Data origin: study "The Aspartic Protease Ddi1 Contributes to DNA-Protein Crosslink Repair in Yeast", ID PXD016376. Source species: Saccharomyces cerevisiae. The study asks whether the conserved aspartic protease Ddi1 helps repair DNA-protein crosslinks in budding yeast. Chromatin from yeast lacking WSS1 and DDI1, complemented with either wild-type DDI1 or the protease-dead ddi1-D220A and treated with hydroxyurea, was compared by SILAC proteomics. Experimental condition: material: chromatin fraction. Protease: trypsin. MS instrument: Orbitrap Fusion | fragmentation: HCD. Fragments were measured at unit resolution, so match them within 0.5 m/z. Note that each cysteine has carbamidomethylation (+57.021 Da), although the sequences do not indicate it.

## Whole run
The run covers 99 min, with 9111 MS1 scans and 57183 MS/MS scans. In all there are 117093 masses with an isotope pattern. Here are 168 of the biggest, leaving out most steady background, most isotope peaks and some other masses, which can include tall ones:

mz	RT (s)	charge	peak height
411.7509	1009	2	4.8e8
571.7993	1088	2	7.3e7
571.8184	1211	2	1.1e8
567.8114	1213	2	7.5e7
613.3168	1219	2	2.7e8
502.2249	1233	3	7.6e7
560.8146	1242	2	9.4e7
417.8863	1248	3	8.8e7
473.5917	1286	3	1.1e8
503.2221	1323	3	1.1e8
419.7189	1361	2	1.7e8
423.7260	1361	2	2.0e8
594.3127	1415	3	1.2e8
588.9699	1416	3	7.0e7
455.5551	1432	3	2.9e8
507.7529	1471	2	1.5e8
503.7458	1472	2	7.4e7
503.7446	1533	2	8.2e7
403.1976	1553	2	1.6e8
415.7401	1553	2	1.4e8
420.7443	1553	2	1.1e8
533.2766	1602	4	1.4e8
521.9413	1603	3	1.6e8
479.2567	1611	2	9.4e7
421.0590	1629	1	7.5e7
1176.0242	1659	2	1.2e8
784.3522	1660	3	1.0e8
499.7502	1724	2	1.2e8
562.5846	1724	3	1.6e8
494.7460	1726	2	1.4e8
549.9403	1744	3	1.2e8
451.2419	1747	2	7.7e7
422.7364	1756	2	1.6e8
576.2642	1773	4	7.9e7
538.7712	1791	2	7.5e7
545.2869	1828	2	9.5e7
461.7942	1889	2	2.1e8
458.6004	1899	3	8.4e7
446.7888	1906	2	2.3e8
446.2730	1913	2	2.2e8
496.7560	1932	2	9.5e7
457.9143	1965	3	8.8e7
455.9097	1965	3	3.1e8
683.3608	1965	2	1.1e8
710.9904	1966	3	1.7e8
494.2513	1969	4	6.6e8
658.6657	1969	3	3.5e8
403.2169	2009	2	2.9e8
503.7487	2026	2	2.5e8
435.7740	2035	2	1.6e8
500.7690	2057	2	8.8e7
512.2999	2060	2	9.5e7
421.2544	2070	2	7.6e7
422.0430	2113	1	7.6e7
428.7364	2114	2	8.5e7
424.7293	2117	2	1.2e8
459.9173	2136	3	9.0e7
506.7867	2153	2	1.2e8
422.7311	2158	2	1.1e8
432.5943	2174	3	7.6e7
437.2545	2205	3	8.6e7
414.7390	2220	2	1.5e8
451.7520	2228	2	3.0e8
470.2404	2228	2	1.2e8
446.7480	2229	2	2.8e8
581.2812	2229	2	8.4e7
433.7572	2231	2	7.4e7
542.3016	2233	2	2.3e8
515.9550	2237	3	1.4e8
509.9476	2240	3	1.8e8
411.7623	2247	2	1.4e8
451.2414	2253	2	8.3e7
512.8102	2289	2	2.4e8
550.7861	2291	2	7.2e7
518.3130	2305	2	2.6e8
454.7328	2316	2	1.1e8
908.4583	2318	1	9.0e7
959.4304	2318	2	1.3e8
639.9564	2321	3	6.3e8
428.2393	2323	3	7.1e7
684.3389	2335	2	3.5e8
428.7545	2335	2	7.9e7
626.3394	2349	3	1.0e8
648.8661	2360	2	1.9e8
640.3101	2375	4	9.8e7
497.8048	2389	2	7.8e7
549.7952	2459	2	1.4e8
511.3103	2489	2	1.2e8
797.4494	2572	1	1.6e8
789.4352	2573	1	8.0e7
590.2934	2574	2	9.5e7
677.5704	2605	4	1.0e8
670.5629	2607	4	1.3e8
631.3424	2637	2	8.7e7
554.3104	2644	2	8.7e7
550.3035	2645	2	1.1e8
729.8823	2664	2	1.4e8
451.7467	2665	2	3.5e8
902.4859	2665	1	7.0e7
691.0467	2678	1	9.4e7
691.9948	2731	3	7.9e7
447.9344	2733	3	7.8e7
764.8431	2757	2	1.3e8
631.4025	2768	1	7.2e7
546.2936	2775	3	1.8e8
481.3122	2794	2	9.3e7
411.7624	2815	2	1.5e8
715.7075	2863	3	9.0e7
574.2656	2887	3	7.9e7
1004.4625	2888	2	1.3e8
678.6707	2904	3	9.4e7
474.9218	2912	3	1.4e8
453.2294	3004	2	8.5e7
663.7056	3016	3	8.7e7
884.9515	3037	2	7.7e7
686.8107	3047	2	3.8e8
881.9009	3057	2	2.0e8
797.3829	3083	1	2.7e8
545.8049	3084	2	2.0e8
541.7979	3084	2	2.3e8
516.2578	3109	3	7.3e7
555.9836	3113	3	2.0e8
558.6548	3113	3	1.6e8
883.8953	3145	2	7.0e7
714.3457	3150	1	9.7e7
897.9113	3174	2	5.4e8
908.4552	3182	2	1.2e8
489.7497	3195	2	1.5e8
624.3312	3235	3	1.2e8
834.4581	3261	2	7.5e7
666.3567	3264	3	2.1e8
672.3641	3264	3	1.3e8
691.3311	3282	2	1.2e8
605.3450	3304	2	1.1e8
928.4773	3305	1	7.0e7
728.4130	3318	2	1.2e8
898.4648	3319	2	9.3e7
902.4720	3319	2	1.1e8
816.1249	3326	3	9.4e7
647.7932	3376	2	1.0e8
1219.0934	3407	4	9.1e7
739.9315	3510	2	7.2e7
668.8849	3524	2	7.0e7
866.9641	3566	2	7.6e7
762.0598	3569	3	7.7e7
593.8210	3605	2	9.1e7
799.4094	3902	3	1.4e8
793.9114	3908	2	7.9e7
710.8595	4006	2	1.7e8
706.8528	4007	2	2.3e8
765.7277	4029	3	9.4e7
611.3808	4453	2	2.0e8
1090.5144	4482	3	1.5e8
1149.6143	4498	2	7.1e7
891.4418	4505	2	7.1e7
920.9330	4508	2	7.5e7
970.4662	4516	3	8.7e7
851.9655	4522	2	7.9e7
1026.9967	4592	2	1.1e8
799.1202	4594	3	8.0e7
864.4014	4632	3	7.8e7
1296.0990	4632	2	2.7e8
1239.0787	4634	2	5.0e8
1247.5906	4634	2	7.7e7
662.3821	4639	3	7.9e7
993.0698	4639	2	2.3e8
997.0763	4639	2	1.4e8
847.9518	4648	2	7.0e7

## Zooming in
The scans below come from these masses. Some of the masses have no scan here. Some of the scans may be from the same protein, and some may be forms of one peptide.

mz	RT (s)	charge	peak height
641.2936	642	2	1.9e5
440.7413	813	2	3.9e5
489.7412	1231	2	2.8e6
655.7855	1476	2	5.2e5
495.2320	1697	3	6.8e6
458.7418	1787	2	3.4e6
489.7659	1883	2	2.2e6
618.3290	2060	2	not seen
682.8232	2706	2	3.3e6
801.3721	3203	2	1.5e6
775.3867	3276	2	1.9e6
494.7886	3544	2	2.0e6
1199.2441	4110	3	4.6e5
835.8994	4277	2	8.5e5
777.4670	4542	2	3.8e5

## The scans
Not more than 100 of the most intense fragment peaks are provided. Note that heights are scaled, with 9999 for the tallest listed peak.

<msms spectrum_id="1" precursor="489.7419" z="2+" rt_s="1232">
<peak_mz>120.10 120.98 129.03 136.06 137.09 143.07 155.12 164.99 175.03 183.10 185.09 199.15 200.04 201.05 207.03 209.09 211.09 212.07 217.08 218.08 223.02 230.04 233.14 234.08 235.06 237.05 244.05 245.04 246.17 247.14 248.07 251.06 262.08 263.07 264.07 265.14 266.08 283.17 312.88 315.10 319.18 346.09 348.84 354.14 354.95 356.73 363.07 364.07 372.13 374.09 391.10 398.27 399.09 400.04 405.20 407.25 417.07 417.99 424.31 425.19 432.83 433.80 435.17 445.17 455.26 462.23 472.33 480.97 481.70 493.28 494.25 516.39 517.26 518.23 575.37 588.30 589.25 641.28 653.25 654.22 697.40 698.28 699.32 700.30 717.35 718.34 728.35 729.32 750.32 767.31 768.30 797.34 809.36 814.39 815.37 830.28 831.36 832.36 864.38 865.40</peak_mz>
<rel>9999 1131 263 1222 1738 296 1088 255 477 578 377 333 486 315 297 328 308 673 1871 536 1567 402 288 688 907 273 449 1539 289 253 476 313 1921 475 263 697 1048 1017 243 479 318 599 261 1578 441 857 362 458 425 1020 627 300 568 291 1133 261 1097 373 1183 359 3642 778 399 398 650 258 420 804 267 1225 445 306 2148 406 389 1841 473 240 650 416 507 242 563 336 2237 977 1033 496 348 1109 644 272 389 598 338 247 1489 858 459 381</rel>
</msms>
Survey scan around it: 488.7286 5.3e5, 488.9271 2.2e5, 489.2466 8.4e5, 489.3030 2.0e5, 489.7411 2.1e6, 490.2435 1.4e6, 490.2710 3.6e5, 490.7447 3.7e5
Annotation: 136.06 = immonium Y | 137.09 = y1-H2O | 155.12 = y1 | 234.08 = a2 | 244.05 = b2-H2O | 245.04 = b2-NH3 | 262.08 = b2 | 265.14 = y2-H2O | 266.08 = y2-NH3 | 283.17 = y2 | 354.14 = y3 | 354.95 = y3 13C | 363.07 = a3 | 374.09 = b3-NH3 | 391.10 = b3 | 445.17 = b4-NH3 | 462.23 = b4 | 480.97 = prec-H2O 2+ | 517.26 = y4 | 518.23 = y4 13C | 588.30 = y5 | 589.25 = y5 13C | 699.32 = y6-H2O | 717.35 = y6 | 718.34 = y6 13C | 814.39 = y7-NH3 | 815.37 = y7-NH3 13C | 831.36 = y7 | 832.36 = y7 13C
First choice: FNEAYAQK[Label:13C(6)15N(2)]
ID confidence: confident
Source protein: Trehalose-phosphatase (TPS2, P31688)

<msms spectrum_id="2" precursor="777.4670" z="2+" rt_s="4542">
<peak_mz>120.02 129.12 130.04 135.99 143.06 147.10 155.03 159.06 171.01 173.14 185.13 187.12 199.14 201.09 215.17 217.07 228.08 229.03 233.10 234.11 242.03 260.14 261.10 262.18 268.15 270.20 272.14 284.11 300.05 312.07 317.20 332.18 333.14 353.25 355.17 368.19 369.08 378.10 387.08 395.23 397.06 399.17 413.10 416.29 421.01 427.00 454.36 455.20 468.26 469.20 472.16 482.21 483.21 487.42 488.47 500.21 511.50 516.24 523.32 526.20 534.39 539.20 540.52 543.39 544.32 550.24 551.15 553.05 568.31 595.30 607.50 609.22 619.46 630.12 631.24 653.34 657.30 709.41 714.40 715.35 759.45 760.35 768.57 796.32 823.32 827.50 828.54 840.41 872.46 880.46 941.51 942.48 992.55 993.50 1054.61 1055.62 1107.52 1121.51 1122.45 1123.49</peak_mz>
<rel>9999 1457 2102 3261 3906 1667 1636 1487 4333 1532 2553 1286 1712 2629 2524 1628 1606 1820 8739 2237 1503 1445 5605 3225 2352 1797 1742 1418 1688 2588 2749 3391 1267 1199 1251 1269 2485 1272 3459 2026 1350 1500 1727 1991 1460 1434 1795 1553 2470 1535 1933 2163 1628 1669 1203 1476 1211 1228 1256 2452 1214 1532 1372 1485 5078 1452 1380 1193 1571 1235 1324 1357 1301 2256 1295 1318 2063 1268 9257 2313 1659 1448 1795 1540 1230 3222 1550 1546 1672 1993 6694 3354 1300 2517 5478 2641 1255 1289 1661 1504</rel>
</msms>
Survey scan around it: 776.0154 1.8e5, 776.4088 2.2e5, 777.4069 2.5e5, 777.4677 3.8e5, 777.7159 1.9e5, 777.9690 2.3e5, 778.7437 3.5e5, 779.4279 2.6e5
Annotation: 130.04 = y1-NH3 | 143.06 = a2 | 147.10 = y1 | 171.01 = b2 | 260.14 = y2 | 272.14 = a3 | 300.05 = b3 | 317.20 = y3 | 369.08 = b4-H2O | 387.08 = b4 | 399.17 = y4-NH3 | 416.29 = y4 | 482.21 = b5-H2O | 487.42 = y5 | 500.21 = b5 | 544.32 = y6 | 595.30 = b6-H2O | 657.30 = y7 | 709.41 = b7-H2O | 714.40 = y8 | 715.35 = y8 13C | 768.57 = prec-H2O 2+ | 827.50 = y9 | 828.54 = y9 13C | 840.41 = b8 | 880.46 = b9-NH3 | 941.51 = y10 | 942.48 = y10 13C | 992.55 = b10-H2O | 993.50 = b10-NH3 | 1054.61 = y11 | 1055.62 = y11 13C
First choice: GLESLLNIGLGAVGLK
ID confidence: confident
Source protein: Condensin complex subunit 1 (YCS4, Q06156)

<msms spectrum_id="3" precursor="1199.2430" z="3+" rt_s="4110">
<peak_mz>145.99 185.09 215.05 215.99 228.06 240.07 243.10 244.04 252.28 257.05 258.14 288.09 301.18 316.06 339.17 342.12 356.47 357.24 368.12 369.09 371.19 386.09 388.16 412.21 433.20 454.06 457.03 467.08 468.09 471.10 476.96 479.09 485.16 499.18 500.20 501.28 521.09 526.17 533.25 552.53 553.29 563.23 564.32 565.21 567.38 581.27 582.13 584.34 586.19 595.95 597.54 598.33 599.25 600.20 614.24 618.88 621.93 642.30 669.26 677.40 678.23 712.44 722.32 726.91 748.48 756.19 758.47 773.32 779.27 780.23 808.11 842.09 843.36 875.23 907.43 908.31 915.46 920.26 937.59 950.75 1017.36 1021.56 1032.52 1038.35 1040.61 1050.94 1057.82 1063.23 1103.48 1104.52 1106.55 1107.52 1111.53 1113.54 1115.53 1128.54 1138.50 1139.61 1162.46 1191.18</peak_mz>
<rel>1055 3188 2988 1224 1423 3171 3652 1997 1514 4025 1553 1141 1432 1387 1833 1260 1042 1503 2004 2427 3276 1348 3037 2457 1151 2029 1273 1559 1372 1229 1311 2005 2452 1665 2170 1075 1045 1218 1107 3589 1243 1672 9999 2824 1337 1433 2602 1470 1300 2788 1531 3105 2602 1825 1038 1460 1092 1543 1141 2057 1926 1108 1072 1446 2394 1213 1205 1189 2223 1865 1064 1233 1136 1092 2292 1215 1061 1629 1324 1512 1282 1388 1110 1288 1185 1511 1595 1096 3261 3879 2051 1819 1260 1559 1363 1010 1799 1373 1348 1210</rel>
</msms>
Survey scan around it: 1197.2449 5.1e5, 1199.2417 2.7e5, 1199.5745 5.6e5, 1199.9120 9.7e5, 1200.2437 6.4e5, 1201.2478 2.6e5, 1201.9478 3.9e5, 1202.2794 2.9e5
Annotation: 185.09 = y1 | 240.07 = y3 2+ | 243.10 = b2 | 316.06 = y2 | 371.19 = b3 | 499.18 = b4 | 552.53 = y8 2+ | 581.27 = b5-NH3 | 598.33 = b5 | 642.30 = y4 | 779.27 = y5 | 907.43 = y6 | 908.31 = y6 13C | 1103.48 = y8
First choice: LEQQVNELVNSINSEYGNLNFSPVQHYYMR[Label:13C(6)15N(4)]
ID confidence: confident
Source protein: Trehalose-phosphatase (TPS2, P31688)

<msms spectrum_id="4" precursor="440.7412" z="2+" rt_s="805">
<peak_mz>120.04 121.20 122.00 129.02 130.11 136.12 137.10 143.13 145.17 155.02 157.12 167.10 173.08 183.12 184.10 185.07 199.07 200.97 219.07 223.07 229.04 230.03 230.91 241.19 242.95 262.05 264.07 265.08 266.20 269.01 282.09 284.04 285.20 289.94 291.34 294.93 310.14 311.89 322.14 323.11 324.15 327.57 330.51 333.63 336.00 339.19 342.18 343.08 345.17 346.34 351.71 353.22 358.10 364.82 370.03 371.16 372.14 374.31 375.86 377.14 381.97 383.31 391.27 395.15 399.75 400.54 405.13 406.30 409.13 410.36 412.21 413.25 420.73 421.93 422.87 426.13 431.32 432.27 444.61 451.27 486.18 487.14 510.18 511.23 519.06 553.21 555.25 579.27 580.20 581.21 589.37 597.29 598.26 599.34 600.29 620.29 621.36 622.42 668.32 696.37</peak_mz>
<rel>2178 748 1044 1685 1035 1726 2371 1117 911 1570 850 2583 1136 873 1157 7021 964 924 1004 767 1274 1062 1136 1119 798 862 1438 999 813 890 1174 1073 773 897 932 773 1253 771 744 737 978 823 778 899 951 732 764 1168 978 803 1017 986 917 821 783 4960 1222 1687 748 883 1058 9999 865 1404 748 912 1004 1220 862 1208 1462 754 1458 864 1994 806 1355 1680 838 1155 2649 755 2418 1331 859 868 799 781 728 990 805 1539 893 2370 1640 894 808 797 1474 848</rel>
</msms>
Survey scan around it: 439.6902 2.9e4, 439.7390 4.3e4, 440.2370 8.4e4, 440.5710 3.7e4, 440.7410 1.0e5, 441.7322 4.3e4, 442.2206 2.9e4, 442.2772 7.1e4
Annotation: 167.10 = y1-H2O | 185.07 = y1 | 264.07 = b2-H2O | 282.09 = b2 | 284.04 = y2 | 371.16 = y3 | 372.14 = y3 13C | 377.14 = b3-H2O | 383.31 = y6 2+ | 395.15 = b3 | 486.18 = y4 | 487.14 = y4 13C | 510.18 = b4 | 579.27 = b5-H2O | 597.29 = b5 | 599.34 = y5 | 696.37 = b6
First choice: DR[Label:13C(6)15N(4)]LDSVR[Label:13C(6)15N(4)]
ID confidence: confident
Source protein: Trehalose-phosphatase (TPS2, P31688)

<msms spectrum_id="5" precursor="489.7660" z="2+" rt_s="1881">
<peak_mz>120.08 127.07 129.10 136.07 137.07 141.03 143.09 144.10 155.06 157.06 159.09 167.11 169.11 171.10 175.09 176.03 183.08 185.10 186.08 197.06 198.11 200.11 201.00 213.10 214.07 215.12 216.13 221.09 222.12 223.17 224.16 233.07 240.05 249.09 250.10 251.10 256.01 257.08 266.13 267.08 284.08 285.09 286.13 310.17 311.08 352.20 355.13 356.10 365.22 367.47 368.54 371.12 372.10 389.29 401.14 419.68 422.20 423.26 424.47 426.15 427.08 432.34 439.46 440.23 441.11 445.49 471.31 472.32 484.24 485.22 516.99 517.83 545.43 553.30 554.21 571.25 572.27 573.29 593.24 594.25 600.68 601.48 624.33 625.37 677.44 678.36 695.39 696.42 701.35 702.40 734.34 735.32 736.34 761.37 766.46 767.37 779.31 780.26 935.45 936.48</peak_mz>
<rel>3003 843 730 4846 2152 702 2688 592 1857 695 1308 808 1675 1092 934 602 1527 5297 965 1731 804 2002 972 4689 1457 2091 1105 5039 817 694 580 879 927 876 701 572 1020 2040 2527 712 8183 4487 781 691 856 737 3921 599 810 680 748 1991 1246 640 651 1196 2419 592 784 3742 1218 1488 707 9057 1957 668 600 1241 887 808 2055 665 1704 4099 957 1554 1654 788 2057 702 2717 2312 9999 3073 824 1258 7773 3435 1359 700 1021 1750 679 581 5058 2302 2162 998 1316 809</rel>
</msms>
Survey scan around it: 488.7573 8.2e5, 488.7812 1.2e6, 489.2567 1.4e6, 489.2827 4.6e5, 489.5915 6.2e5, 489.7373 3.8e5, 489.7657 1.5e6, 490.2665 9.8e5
Annotation: 167.11 = y1-H2O | 185.10 = y1 or a2 | 213.10 = b2 | 256.01 = a3 or y2 | 266.13 = b3-H2O | 284.08 = b3 | 355.13 = b4 | 356.10 = b4 13C | 422.20 = y4-H2O | 426.15 = b5 | 427.08 = b5 13C | 432.34 = y9 2+ | 440.23 = y4 | 441.11 = y4 13C | 553.30 = y5 | 554.21 = y5 13C | 624.33 = y6 | 625.37 = y6 13C | 678.36 = y7-NH3 | 695.39 = y7 | 696.42 = y7 13C | 766.46 = y8 | 767.37 = y8 13C
First choice: DPAAAIPSAR[Label:13C(6)15N(4)]
ID confidence: confident
Source protein: Trehalose-phosphatase (TPS2, P31688)

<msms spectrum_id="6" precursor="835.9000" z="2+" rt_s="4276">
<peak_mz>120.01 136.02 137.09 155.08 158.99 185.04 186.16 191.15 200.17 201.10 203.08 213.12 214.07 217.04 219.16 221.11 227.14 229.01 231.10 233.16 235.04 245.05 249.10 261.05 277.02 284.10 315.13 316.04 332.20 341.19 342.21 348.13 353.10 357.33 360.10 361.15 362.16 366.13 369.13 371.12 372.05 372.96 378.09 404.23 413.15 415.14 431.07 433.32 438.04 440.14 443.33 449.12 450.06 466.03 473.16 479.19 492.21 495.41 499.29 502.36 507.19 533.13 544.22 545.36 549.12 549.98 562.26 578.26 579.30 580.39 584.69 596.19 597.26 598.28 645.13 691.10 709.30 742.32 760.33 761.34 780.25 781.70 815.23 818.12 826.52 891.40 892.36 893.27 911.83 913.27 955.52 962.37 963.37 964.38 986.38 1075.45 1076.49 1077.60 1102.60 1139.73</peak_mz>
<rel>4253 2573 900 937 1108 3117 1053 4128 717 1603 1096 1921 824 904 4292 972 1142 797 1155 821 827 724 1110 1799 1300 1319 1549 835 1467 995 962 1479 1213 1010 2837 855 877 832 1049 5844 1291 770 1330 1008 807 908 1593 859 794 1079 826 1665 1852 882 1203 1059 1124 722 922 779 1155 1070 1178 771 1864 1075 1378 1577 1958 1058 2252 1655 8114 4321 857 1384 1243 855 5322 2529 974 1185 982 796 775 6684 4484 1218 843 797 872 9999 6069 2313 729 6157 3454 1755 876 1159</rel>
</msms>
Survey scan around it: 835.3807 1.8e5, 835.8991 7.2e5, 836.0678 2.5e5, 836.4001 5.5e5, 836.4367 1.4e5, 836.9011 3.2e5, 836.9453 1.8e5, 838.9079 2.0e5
Annotation: 120.01 = immonium F | 136.02 = immonium Y | 158.99 = immonium W | 185.04 = y1 | 191.15 = a2 | 201.10 = b2-H2O | 219.16 = b2 | 348.13 = b3 | 353.10 = y2-H2O | 371.12 = y2 | 372.05 = y2 13C | 431.07 = b4-H2O | 449.12 = b4 | 578.26 = b5-H2O | 596.19 = b5 | 597.26 = y4 | 709.30 = b6 | 742.32 = y5-H2O | 760.33 = y5 | 761.34 = y5 13C | 780.25 = b7 | 891.40 = y6 | 892.36 = y6 13C | 962.37 = y7 | 963.37 = y7 13C | 1075.45 = y8 | 1076.49 = y8 13C
First choice: AFETFLAMYPEWR[Label:13C(6)15N(4)]
ID confidence: confident
Source protein: Trehalose-phosphatase (TPS2, P31688)

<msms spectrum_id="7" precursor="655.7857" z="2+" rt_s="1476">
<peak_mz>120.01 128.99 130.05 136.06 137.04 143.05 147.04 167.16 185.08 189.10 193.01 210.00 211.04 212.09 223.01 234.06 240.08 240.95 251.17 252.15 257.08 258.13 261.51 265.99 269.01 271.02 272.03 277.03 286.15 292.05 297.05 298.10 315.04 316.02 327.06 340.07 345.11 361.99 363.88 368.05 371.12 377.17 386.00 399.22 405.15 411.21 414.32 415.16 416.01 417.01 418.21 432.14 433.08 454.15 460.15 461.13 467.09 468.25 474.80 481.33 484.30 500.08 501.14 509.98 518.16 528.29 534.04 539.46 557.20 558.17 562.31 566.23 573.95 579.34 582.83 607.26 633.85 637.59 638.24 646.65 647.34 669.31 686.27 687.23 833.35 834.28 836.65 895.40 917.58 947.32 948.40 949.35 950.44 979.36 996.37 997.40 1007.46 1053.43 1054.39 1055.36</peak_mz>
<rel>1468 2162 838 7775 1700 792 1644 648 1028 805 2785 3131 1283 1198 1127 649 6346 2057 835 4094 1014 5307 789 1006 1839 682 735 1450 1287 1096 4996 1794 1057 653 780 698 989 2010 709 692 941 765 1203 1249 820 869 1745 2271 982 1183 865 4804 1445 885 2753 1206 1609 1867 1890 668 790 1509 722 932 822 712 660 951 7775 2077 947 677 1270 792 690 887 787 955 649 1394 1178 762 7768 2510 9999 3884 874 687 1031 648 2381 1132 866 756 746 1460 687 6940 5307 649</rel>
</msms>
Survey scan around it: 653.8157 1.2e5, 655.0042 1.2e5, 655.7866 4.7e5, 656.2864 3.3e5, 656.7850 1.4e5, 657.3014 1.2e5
Annotation: 120.01 = immonium F | 136.06 = immonium Y | 167.16 = y1-H2O | 185.08 = y1 | 240.08 = b2-H2O | 258.13 = b2 | 272.03 = y2 | 297.05 = b3-H2O | 315.04 = b3 | 460.15 = b4-H2O | 500.08 = y4 | 557.20 = y5 | 558.17 = y5 13C | 607.26 = b5-H2O | 646.65 = prec-H2O 2+ | 669.31 = y6-NH3 | 686.27 = y6 | 687.23 = y6 13C | 833.35 = y7 | 834.28 = y7 13C | 979.36 = y8-NH3 | 996.37 = y8 | 1053.43 = y9 | 1054.39 = y9 13C
First choice: EQGYFEGNNSR[Label:13C(6)15N(4)]
ID confidence: confident
Source protein: Mitochondrial inner membrane m-AAA protease component YTA12 (YTA12, P40341)

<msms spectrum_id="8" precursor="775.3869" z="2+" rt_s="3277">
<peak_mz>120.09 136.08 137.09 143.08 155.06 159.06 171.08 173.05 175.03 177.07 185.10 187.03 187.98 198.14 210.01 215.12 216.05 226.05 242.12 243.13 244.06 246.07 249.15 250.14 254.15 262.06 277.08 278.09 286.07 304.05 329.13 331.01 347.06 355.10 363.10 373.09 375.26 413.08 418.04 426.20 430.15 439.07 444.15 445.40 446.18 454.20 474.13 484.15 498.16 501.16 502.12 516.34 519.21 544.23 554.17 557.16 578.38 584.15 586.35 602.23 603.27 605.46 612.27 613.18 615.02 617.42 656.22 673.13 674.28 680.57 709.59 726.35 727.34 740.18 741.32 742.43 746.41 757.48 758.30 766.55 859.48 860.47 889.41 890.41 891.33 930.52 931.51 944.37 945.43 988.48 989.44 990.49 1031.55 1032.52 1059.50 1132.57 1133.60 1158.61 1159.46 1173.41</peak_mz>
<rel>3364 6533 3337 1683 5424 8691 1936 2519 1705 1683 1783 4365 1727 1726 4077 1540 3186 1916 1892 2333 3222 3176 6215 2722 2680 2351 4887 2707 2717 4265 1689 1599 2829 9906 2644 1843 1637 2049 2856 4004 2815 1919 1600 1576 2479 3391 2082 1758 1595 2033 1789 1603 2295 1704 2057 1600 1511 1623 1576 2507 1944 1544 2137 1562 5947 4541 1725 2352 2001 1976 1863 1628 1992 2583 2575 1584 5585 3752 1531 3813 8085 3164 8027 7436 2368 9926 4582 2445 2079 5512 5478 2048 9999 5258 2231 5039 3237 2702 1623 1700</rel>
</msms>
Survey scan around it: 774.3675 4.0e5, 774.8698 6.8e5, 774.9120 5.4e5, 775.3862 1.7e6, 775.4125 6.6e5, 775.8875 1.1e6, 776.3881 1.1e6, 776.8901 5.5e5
Annotation: 136.08 = immonium Y | 155.06 = y1 | 173.05 = b2 | 254.15 = y2 | 286.07 = b3-H2O | 304.05 = b3 | 355.10 = y3 | 418.04 = b4 | 454.20 = y4 | 501.16 = b5-H2O | 516.34 = y9 2+ | 519.21 = b5 | 602.23 = b6-H2O | 617.42 = y5 | 746.41 = y6 | 766.55 = prec-H2O 2+ | 859.48 = y7 | 860.47 = y7 13C | 930.52 = y8 | 931.51 = y8 13C | 1031.55 = y9 | 1032.52 = y9 13C | 1132.57 = y10 | 1133.60 = y10 13C
First choice: DGMNTTALEYVTVK[Label:13C(6)15N(2)]
ID confidence: confident
Source protein: Trehalose-phosphatase (TPS2, P31688)

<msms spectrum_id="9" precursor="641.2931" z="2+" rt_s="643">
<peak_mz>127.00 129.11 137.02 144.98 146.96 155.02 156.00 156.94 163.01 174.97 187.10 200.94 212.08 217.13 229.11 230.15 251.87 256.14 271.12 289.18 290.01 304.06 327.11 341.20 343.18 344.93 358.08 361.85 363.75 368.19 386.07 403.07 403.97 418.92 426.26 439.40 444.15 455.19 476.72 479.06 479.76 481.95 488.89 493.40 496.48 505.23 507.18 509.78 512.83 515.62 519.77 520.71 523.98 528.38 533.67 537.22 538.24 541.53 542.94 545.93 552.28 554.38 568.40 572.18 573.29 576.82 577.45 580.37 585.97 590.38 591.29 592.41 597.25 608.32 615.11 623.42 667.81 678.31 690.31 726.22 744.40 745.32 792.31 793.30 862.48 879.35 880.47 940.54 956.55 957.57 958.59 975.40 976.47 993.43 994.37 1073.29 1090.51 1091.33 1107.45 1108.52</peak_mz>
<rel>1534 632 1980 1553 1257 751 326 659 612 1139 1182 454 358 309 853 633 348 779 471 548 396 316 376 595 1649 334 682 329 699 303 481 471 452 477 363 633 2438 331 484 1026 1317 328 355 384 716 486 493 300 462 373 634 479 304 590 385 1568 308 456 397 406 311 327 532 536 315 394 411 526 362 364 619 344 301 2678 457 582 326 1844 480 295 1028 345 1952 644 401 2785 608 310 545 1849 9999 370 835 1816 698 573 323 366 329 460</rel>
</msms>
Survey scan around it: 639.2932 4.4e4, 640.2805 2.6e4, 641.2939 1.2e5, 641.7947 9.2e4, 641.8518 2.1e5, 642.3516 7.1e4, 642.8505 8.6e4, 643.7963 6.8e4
Annotation: 137.02 = y1-H2O | 146.96 = a2 | 155.02 = y1 | 156.94 = b2-H2O | 174.97 = b2 | 256.14 = y2 | 271.12 = b3-H2O | 289.18 = b3 | 343.18 = y3 | 386.07 = b4-NH3 | 403.07 = b4 | 444.15 = y4 | 591.29 = y5 | 678.31 = y6 | 792.31 = y7 | 793.30 = y7 13C | 879.35 = y8 | 880.47 = y8 13C | 975.40 = y9-H2O | 976.47 = y9-NH3 | 993.43 = y9 | 994.37 = y9 13C | 1107.45 = y10
First choice: SSNNSNSFTSTK[Label:13C(6)15N(2)]
ID confidence: confident
Source protein: RNA polymerase II degradation factor 1 (DEF1, P35732)

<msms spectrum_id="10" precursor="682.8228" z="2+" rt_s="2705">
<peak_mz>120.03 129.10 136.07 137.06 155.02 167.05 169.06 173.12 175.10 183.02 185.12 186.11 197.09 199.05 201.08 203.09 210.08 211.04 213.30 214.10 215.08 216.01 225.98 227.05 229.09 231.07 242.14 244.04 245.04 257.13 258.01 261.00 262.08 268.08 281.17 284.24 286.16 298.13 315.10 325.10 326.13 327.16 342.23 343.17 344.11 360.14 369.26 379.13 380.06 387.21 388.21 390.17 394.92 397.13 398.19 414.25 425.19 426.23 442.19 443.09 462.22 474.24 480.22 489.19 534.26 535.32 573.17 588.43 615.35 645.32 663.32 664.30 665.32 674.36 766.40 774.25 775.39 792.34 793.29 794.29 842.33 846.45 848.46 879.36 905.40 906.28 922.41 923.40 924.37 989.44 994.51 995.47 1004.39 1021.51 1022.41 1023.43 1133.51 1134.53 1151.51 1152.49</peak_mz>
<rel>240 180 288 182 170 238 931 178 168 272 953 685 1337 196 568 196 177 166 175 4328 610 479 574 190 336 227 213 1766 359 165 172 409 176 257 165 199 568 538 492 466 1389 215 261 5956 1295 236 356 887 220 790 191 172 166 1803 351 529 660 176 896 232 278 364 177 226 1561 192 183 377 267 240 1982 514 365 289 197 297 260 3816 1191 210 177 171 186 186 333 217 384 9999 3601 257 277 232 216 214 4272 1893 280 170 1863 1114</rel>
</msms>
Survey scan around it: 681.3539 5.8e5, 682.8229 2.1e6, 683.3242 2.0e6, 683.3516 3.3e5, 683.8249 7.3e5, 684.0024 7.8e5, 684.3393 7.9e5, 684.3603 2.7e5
Annotation: 120.03 = immonium F | 167.05 = y1-H2O | 185.12 = y1 | 197.09 = b2-NH3 | 214.10 = b2 | 268.08 = y2-H2O | 286.16 = y2 | 315.10 = a3 | 325.10 = b3-H2O | 326.13 = b3-NH3 | 343.17 = b3 | 369.26 = y3-H2O | 387.21 = y3 | 388.21 = y3 13C | 397.13 = y6 2+ | 414.25 = a4 | 425.19 = b4-NH3 | 426.23 = b4-NH3 13C | 442.19 = b4 | 443.09 = b4 13C | 462.22 = y7 2+ | 534.26 = y4 | 535.32 = y4 13C | 645.32 = y5-H2O | 663.32 = y5 | 664.30 = y5 13C | 792.34 = y6 | 793.29 = y6 13C | 905.40 = y7-H2O | 923.40 = y7 | 924.37 = y7 13C | 1004.39 = y8-H2O | 1022.41 = y8 | 1023.43 = y8 13C | 1133.51 = y9-H2O | 1151.51 = y9 | 1152.49 = y9 13C
First choice: VNEVMEEFTTR[Label:13C(6)15N(4)]
ID confidence: confident
Source protein: Trehalose-phosphatase (TPS2, P31688)

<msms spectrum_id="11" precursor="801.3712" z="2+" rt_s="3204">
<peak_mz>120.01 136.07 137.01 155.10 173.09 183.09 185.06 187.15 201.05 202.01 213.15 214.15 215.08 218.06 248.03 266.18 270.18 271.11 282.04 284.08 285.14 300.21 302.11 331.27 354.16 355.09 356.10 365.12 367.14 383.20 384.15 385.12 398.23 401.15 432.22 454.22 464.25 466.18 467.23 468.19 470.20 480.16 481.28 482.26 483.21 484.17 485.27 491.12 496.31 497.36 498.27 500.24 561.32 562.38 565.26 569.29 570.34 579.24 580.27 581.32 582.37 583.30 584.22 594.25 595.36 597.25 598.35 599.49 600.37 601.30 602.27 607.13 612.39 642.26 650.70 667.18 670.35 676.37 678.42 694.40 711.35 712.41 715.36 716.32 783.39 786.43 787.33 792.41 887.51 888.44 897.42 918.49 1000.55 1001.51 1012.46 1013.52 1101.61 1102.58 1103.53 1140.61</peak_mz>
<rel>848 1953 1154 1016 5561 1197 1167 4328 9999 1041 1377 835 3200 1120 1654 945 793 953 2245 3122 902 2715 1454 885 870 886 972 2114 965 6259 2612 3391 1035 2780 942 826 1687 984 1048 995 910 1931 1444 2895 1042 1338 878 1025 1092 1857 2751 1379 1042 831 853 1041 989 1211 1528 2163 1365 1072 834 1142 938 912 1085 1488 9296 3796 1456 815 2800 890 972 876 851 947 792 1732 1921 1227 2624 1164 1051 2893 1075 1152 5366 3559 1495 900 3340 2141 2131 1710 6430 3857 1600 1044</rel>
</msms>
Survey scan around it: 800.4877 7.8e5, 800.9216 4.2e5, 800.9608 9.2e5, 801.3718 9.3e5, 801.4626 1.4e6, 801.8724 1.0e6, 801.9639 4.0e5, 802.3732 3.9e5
Annotation: 155.10 = y1 | 187.15 = a2 | 215.08 = b2 | 266.18 = y2-H2O | 284.08 = y2 | 302.11 = b3 | 385.12 = y3 | 498.27 = y4 | 612.39 = y5 | 694.40 = y11 2+ or y6-NH3 | 711.35 = y6 | 792.41 = prec-H2O 2+ | 897.42 = y7 | 1012.46 = y8 | 1013.52 = y8 13C | 1140.61 = y9
First choice: DVSCQDWVNLTEK[Label:13C(6)15N(2)]
ID confidence: confident
Source protein: Trehalose-phosphatase (TPS2, P31688)

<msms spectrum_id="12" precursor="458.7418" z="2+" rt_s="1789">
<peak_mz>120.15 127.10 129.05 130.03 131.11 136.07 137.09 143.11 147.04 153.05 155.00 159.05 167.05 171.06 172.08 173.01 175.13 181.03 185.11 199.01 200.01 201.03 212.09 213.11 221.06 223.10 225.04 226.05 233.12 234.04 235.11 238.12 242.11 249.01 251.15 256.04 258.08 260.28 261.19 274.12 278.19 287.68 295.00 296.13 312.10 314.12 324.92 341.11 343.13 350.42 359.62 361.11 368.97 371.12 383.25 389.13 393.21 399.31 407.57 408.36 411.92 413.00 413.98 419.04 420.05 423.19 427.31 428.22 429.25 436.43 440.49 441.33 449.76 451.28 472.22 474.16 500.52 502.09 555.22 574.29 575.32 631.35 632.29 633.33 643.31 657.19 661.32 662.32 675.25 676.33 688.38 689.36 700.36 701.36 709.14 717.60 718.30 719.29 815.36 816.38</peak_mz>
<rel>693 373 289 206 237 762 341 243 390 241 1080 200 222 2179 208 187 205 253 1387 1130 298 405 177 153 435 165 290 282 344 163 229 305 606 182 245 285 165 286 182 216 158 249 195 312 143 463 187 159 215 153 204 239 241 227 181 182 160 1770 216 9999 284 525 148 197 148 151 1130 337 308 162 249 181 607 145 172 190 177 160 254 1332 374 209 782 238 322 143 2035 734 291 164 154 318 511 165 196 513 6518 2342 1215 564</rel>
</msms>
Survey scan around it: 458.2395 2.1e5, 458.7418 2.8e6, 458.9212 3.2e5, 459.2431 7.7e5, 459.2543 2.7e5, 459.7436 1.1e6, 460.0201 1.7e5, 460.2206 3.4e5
Annotation: 167.05 = y1-H2O | 171.06 = a2 | 181.03 = b2-H2O | 185.11 = y1 | 199.01 = b2 | 238.12 = b3-H2O | 256.04 = b3 | 296.13 = y2-H2O | 314.12 = y2 | 343.13 = b4 | 399.31 = y7-H2O 2+ | 408.36 = y7 2+ | 427.31 = y3 | 428.22 = y3 13C | 574.29 = y4 | 643.31 = y5-H2O | 661.32 = y5 | 662.32 = y5 13C | 700.36 = y6-H2O | 701.36 = y6-H2O 13C | 718.30 = y6 | 719.29 = y6 13C | 815.36 = y7 | 816.38 = y7 13C
First choice: TPGSFIER[Label:13C(6)15N(4)]
ID confidence: confident
Source protein: Trehalose-phosphatase (TPS2, P31688)

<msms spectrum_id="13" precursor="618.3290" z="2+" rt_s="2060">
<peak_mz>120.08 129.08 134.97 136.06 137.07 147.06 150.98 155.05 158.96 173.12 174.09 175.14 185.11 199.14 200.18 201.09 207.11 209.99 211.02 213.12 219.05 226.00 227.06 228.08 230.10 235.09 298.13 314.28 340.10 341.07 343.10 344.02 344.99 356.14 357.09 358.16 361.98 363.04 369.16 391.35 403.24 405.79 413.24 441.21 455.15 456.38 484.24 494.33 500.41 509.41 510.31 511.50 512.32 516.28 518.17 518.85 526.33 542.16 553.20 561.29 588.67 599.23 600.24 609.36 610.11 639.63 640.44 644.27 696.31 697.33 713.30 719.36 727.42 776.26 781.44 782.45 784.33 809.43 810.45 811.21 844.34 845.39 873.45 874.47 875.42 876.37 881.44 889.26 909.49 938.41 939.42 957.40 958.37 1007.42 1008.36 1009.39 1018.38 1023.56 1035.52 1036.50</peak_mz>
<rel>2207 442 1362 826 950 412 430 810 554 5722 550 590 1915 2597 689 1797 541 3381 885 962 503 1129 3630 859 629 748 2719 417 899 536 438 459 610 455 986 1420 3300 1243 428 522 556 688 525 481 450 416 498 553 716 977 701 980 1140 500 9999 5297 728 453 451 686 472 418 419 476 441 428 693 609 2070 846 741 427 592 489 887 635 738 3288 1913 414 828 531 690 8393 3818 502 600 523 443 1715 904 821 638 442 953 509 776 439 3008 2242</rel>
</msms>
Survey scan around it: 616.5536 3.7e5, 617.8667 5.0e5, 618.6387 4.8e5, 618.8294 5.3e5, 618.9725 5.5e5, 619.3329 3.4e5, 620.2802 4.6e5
Annotation: 120.08 = immonium F | 137.07 = y1-H2O | 155.05 = y1 | 173.12 = a2 | 201.09 = b2 | 226.00 = y2 | 298.13 = b3 | 509.41 = y9-H2O 2+ | 518.17 = y9 2+ | 696.31 = y6 | 697.33 = y6 13C | 809.43 = y7 | 810.45 = y7 13C | 873.45 = b8 | 938.41 = y8 | 939.42 = y8 13C | 1035.52 = y9 | 1036.50 = y9 13C
First choice: TVPELGEFHAK[Label:13C(6)15N(2)]
ID confidence: confident
Source protein: Trehalose-phosphatase (TPS2, P31688)

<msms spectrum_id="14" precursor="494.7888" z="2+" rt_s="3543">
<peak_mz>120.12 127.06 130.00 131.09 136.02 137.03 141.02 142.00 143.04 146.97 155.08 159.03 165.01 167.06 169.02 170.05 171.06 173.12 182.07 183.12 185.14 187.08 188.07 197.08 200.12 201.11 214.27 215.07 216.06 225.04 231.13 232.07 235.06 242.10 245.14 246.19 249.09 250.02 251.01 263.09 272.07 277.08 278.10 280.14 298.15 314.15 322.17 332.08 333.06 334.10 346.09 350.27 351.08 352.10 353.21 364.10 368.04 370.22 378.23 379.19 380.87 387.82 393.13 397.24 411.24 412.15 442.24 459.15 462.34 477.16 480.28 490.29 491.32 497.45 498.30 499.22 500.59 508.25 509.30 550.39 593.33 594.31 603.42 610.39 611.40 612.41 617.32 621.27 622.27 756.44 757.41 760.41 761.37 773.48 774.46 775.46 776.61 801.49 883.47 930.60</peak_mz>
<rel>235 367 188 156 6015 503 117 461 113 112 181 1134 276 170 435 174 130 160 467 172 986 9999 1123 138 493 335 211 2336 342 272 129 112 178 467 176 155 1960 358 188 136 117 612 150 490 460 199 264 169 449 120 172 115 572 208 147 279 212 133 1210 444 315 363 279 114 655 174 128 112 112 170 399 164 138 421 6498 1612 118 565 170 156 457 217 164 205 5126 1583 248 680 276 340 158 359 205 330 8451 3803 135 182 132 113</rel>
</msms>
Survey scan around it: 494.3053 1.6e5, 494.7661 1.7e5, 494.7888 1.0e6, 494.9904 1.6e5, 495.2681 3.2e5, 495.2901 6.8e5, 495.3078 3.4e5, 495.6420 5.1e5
Annotation: 136.02 = immonium Y | 185.14 = y1 | 187.08 = a2 | 215.07 = b2 | 280.14 = y2-H2O | 298.15 = y2 | 378.23 = b3 | 379.19 = b3 13C | 387.82 = y6 2+ | 411.24 = y3 | 412.15 = y3 13C | 480.28 = y4-H2O | 498.30 = y4 | 499.22 = y4 13C | 593.33 = y5-H2O | 611.40 = y5 | 612.41 = y5 13C | 756.44 = y6-H2O | 774.46 = y6 | 775.46 = y6 13C
First choice: DVYLSLLR[Label:13C(6)15N(4)]
ID confidence: confident
Source protein: Trehalose-phosphatase (TPS2, P31688)

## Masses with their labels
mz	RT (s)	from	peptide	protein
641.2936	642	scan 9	SSNNSNSFTSTK[Label:13C(6)15N(2)]	DEF1
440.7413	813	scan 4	DR[Label:13C(6)15N(4)]LDSVR[Label:13C(6)15N(4)]	TPS2
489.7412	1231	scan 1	FNEAYAQK[Label:13C(6)15N(2)]	TPS2
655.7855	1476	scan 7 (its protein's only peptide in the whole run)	EQGYFEGNNSR[Label:13C(6)15N(4)]	YTA12 (rests on one peptide)
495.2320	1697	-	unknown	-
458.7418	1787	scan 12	TPGSFIER[Label:13C(6)15N(4)]	TPS2
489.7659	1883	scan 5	DPAAAIPSAR[Label:13C(6)15N(4)]	TPS2
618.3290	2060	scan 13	TVPELGEFHAK[Label:13C(6)15N(2)]	TPS2
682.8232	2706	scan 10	VNEVMEEFTTR[Label:13C(6)15N(4)]	TPS2
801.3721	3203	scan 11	DVSCQDWVNLTEK[Label:13C(6)15N(2)]	TPS2
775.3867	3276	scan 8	DGMNTTALEYVTVK[Label:13C(6)15N(2)]	TPS2
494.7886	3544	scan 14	DVYLSLLR[Label:13C(6)15N(4)]	TPS2
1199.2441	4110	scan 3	LEQQVNELVNSINSEYGNLNFSPVQHYYMR[Label:13C(6)15N(4)]	TPS2
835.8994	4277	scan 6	AFETFLAMYPEWR[Label:13C(6)15N(4)]	TPS2
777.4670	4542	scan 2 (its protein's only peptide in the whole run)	GLESLLNIGLGAVGLK	YCS4 (rests on one peptide)

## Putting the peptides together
- Scans 1, 3, 4, 5, 6, 8, 10, 11, 12, 13 and 14: 11 peptides of Trehalose-phosphatase (TPS2, P31688). These scans cover residues 182-189, 346-352, 360-372, 395-424, 428-435, 447-460, 588-597, 647-659, 668-686 and 698-708 of its 896 residues.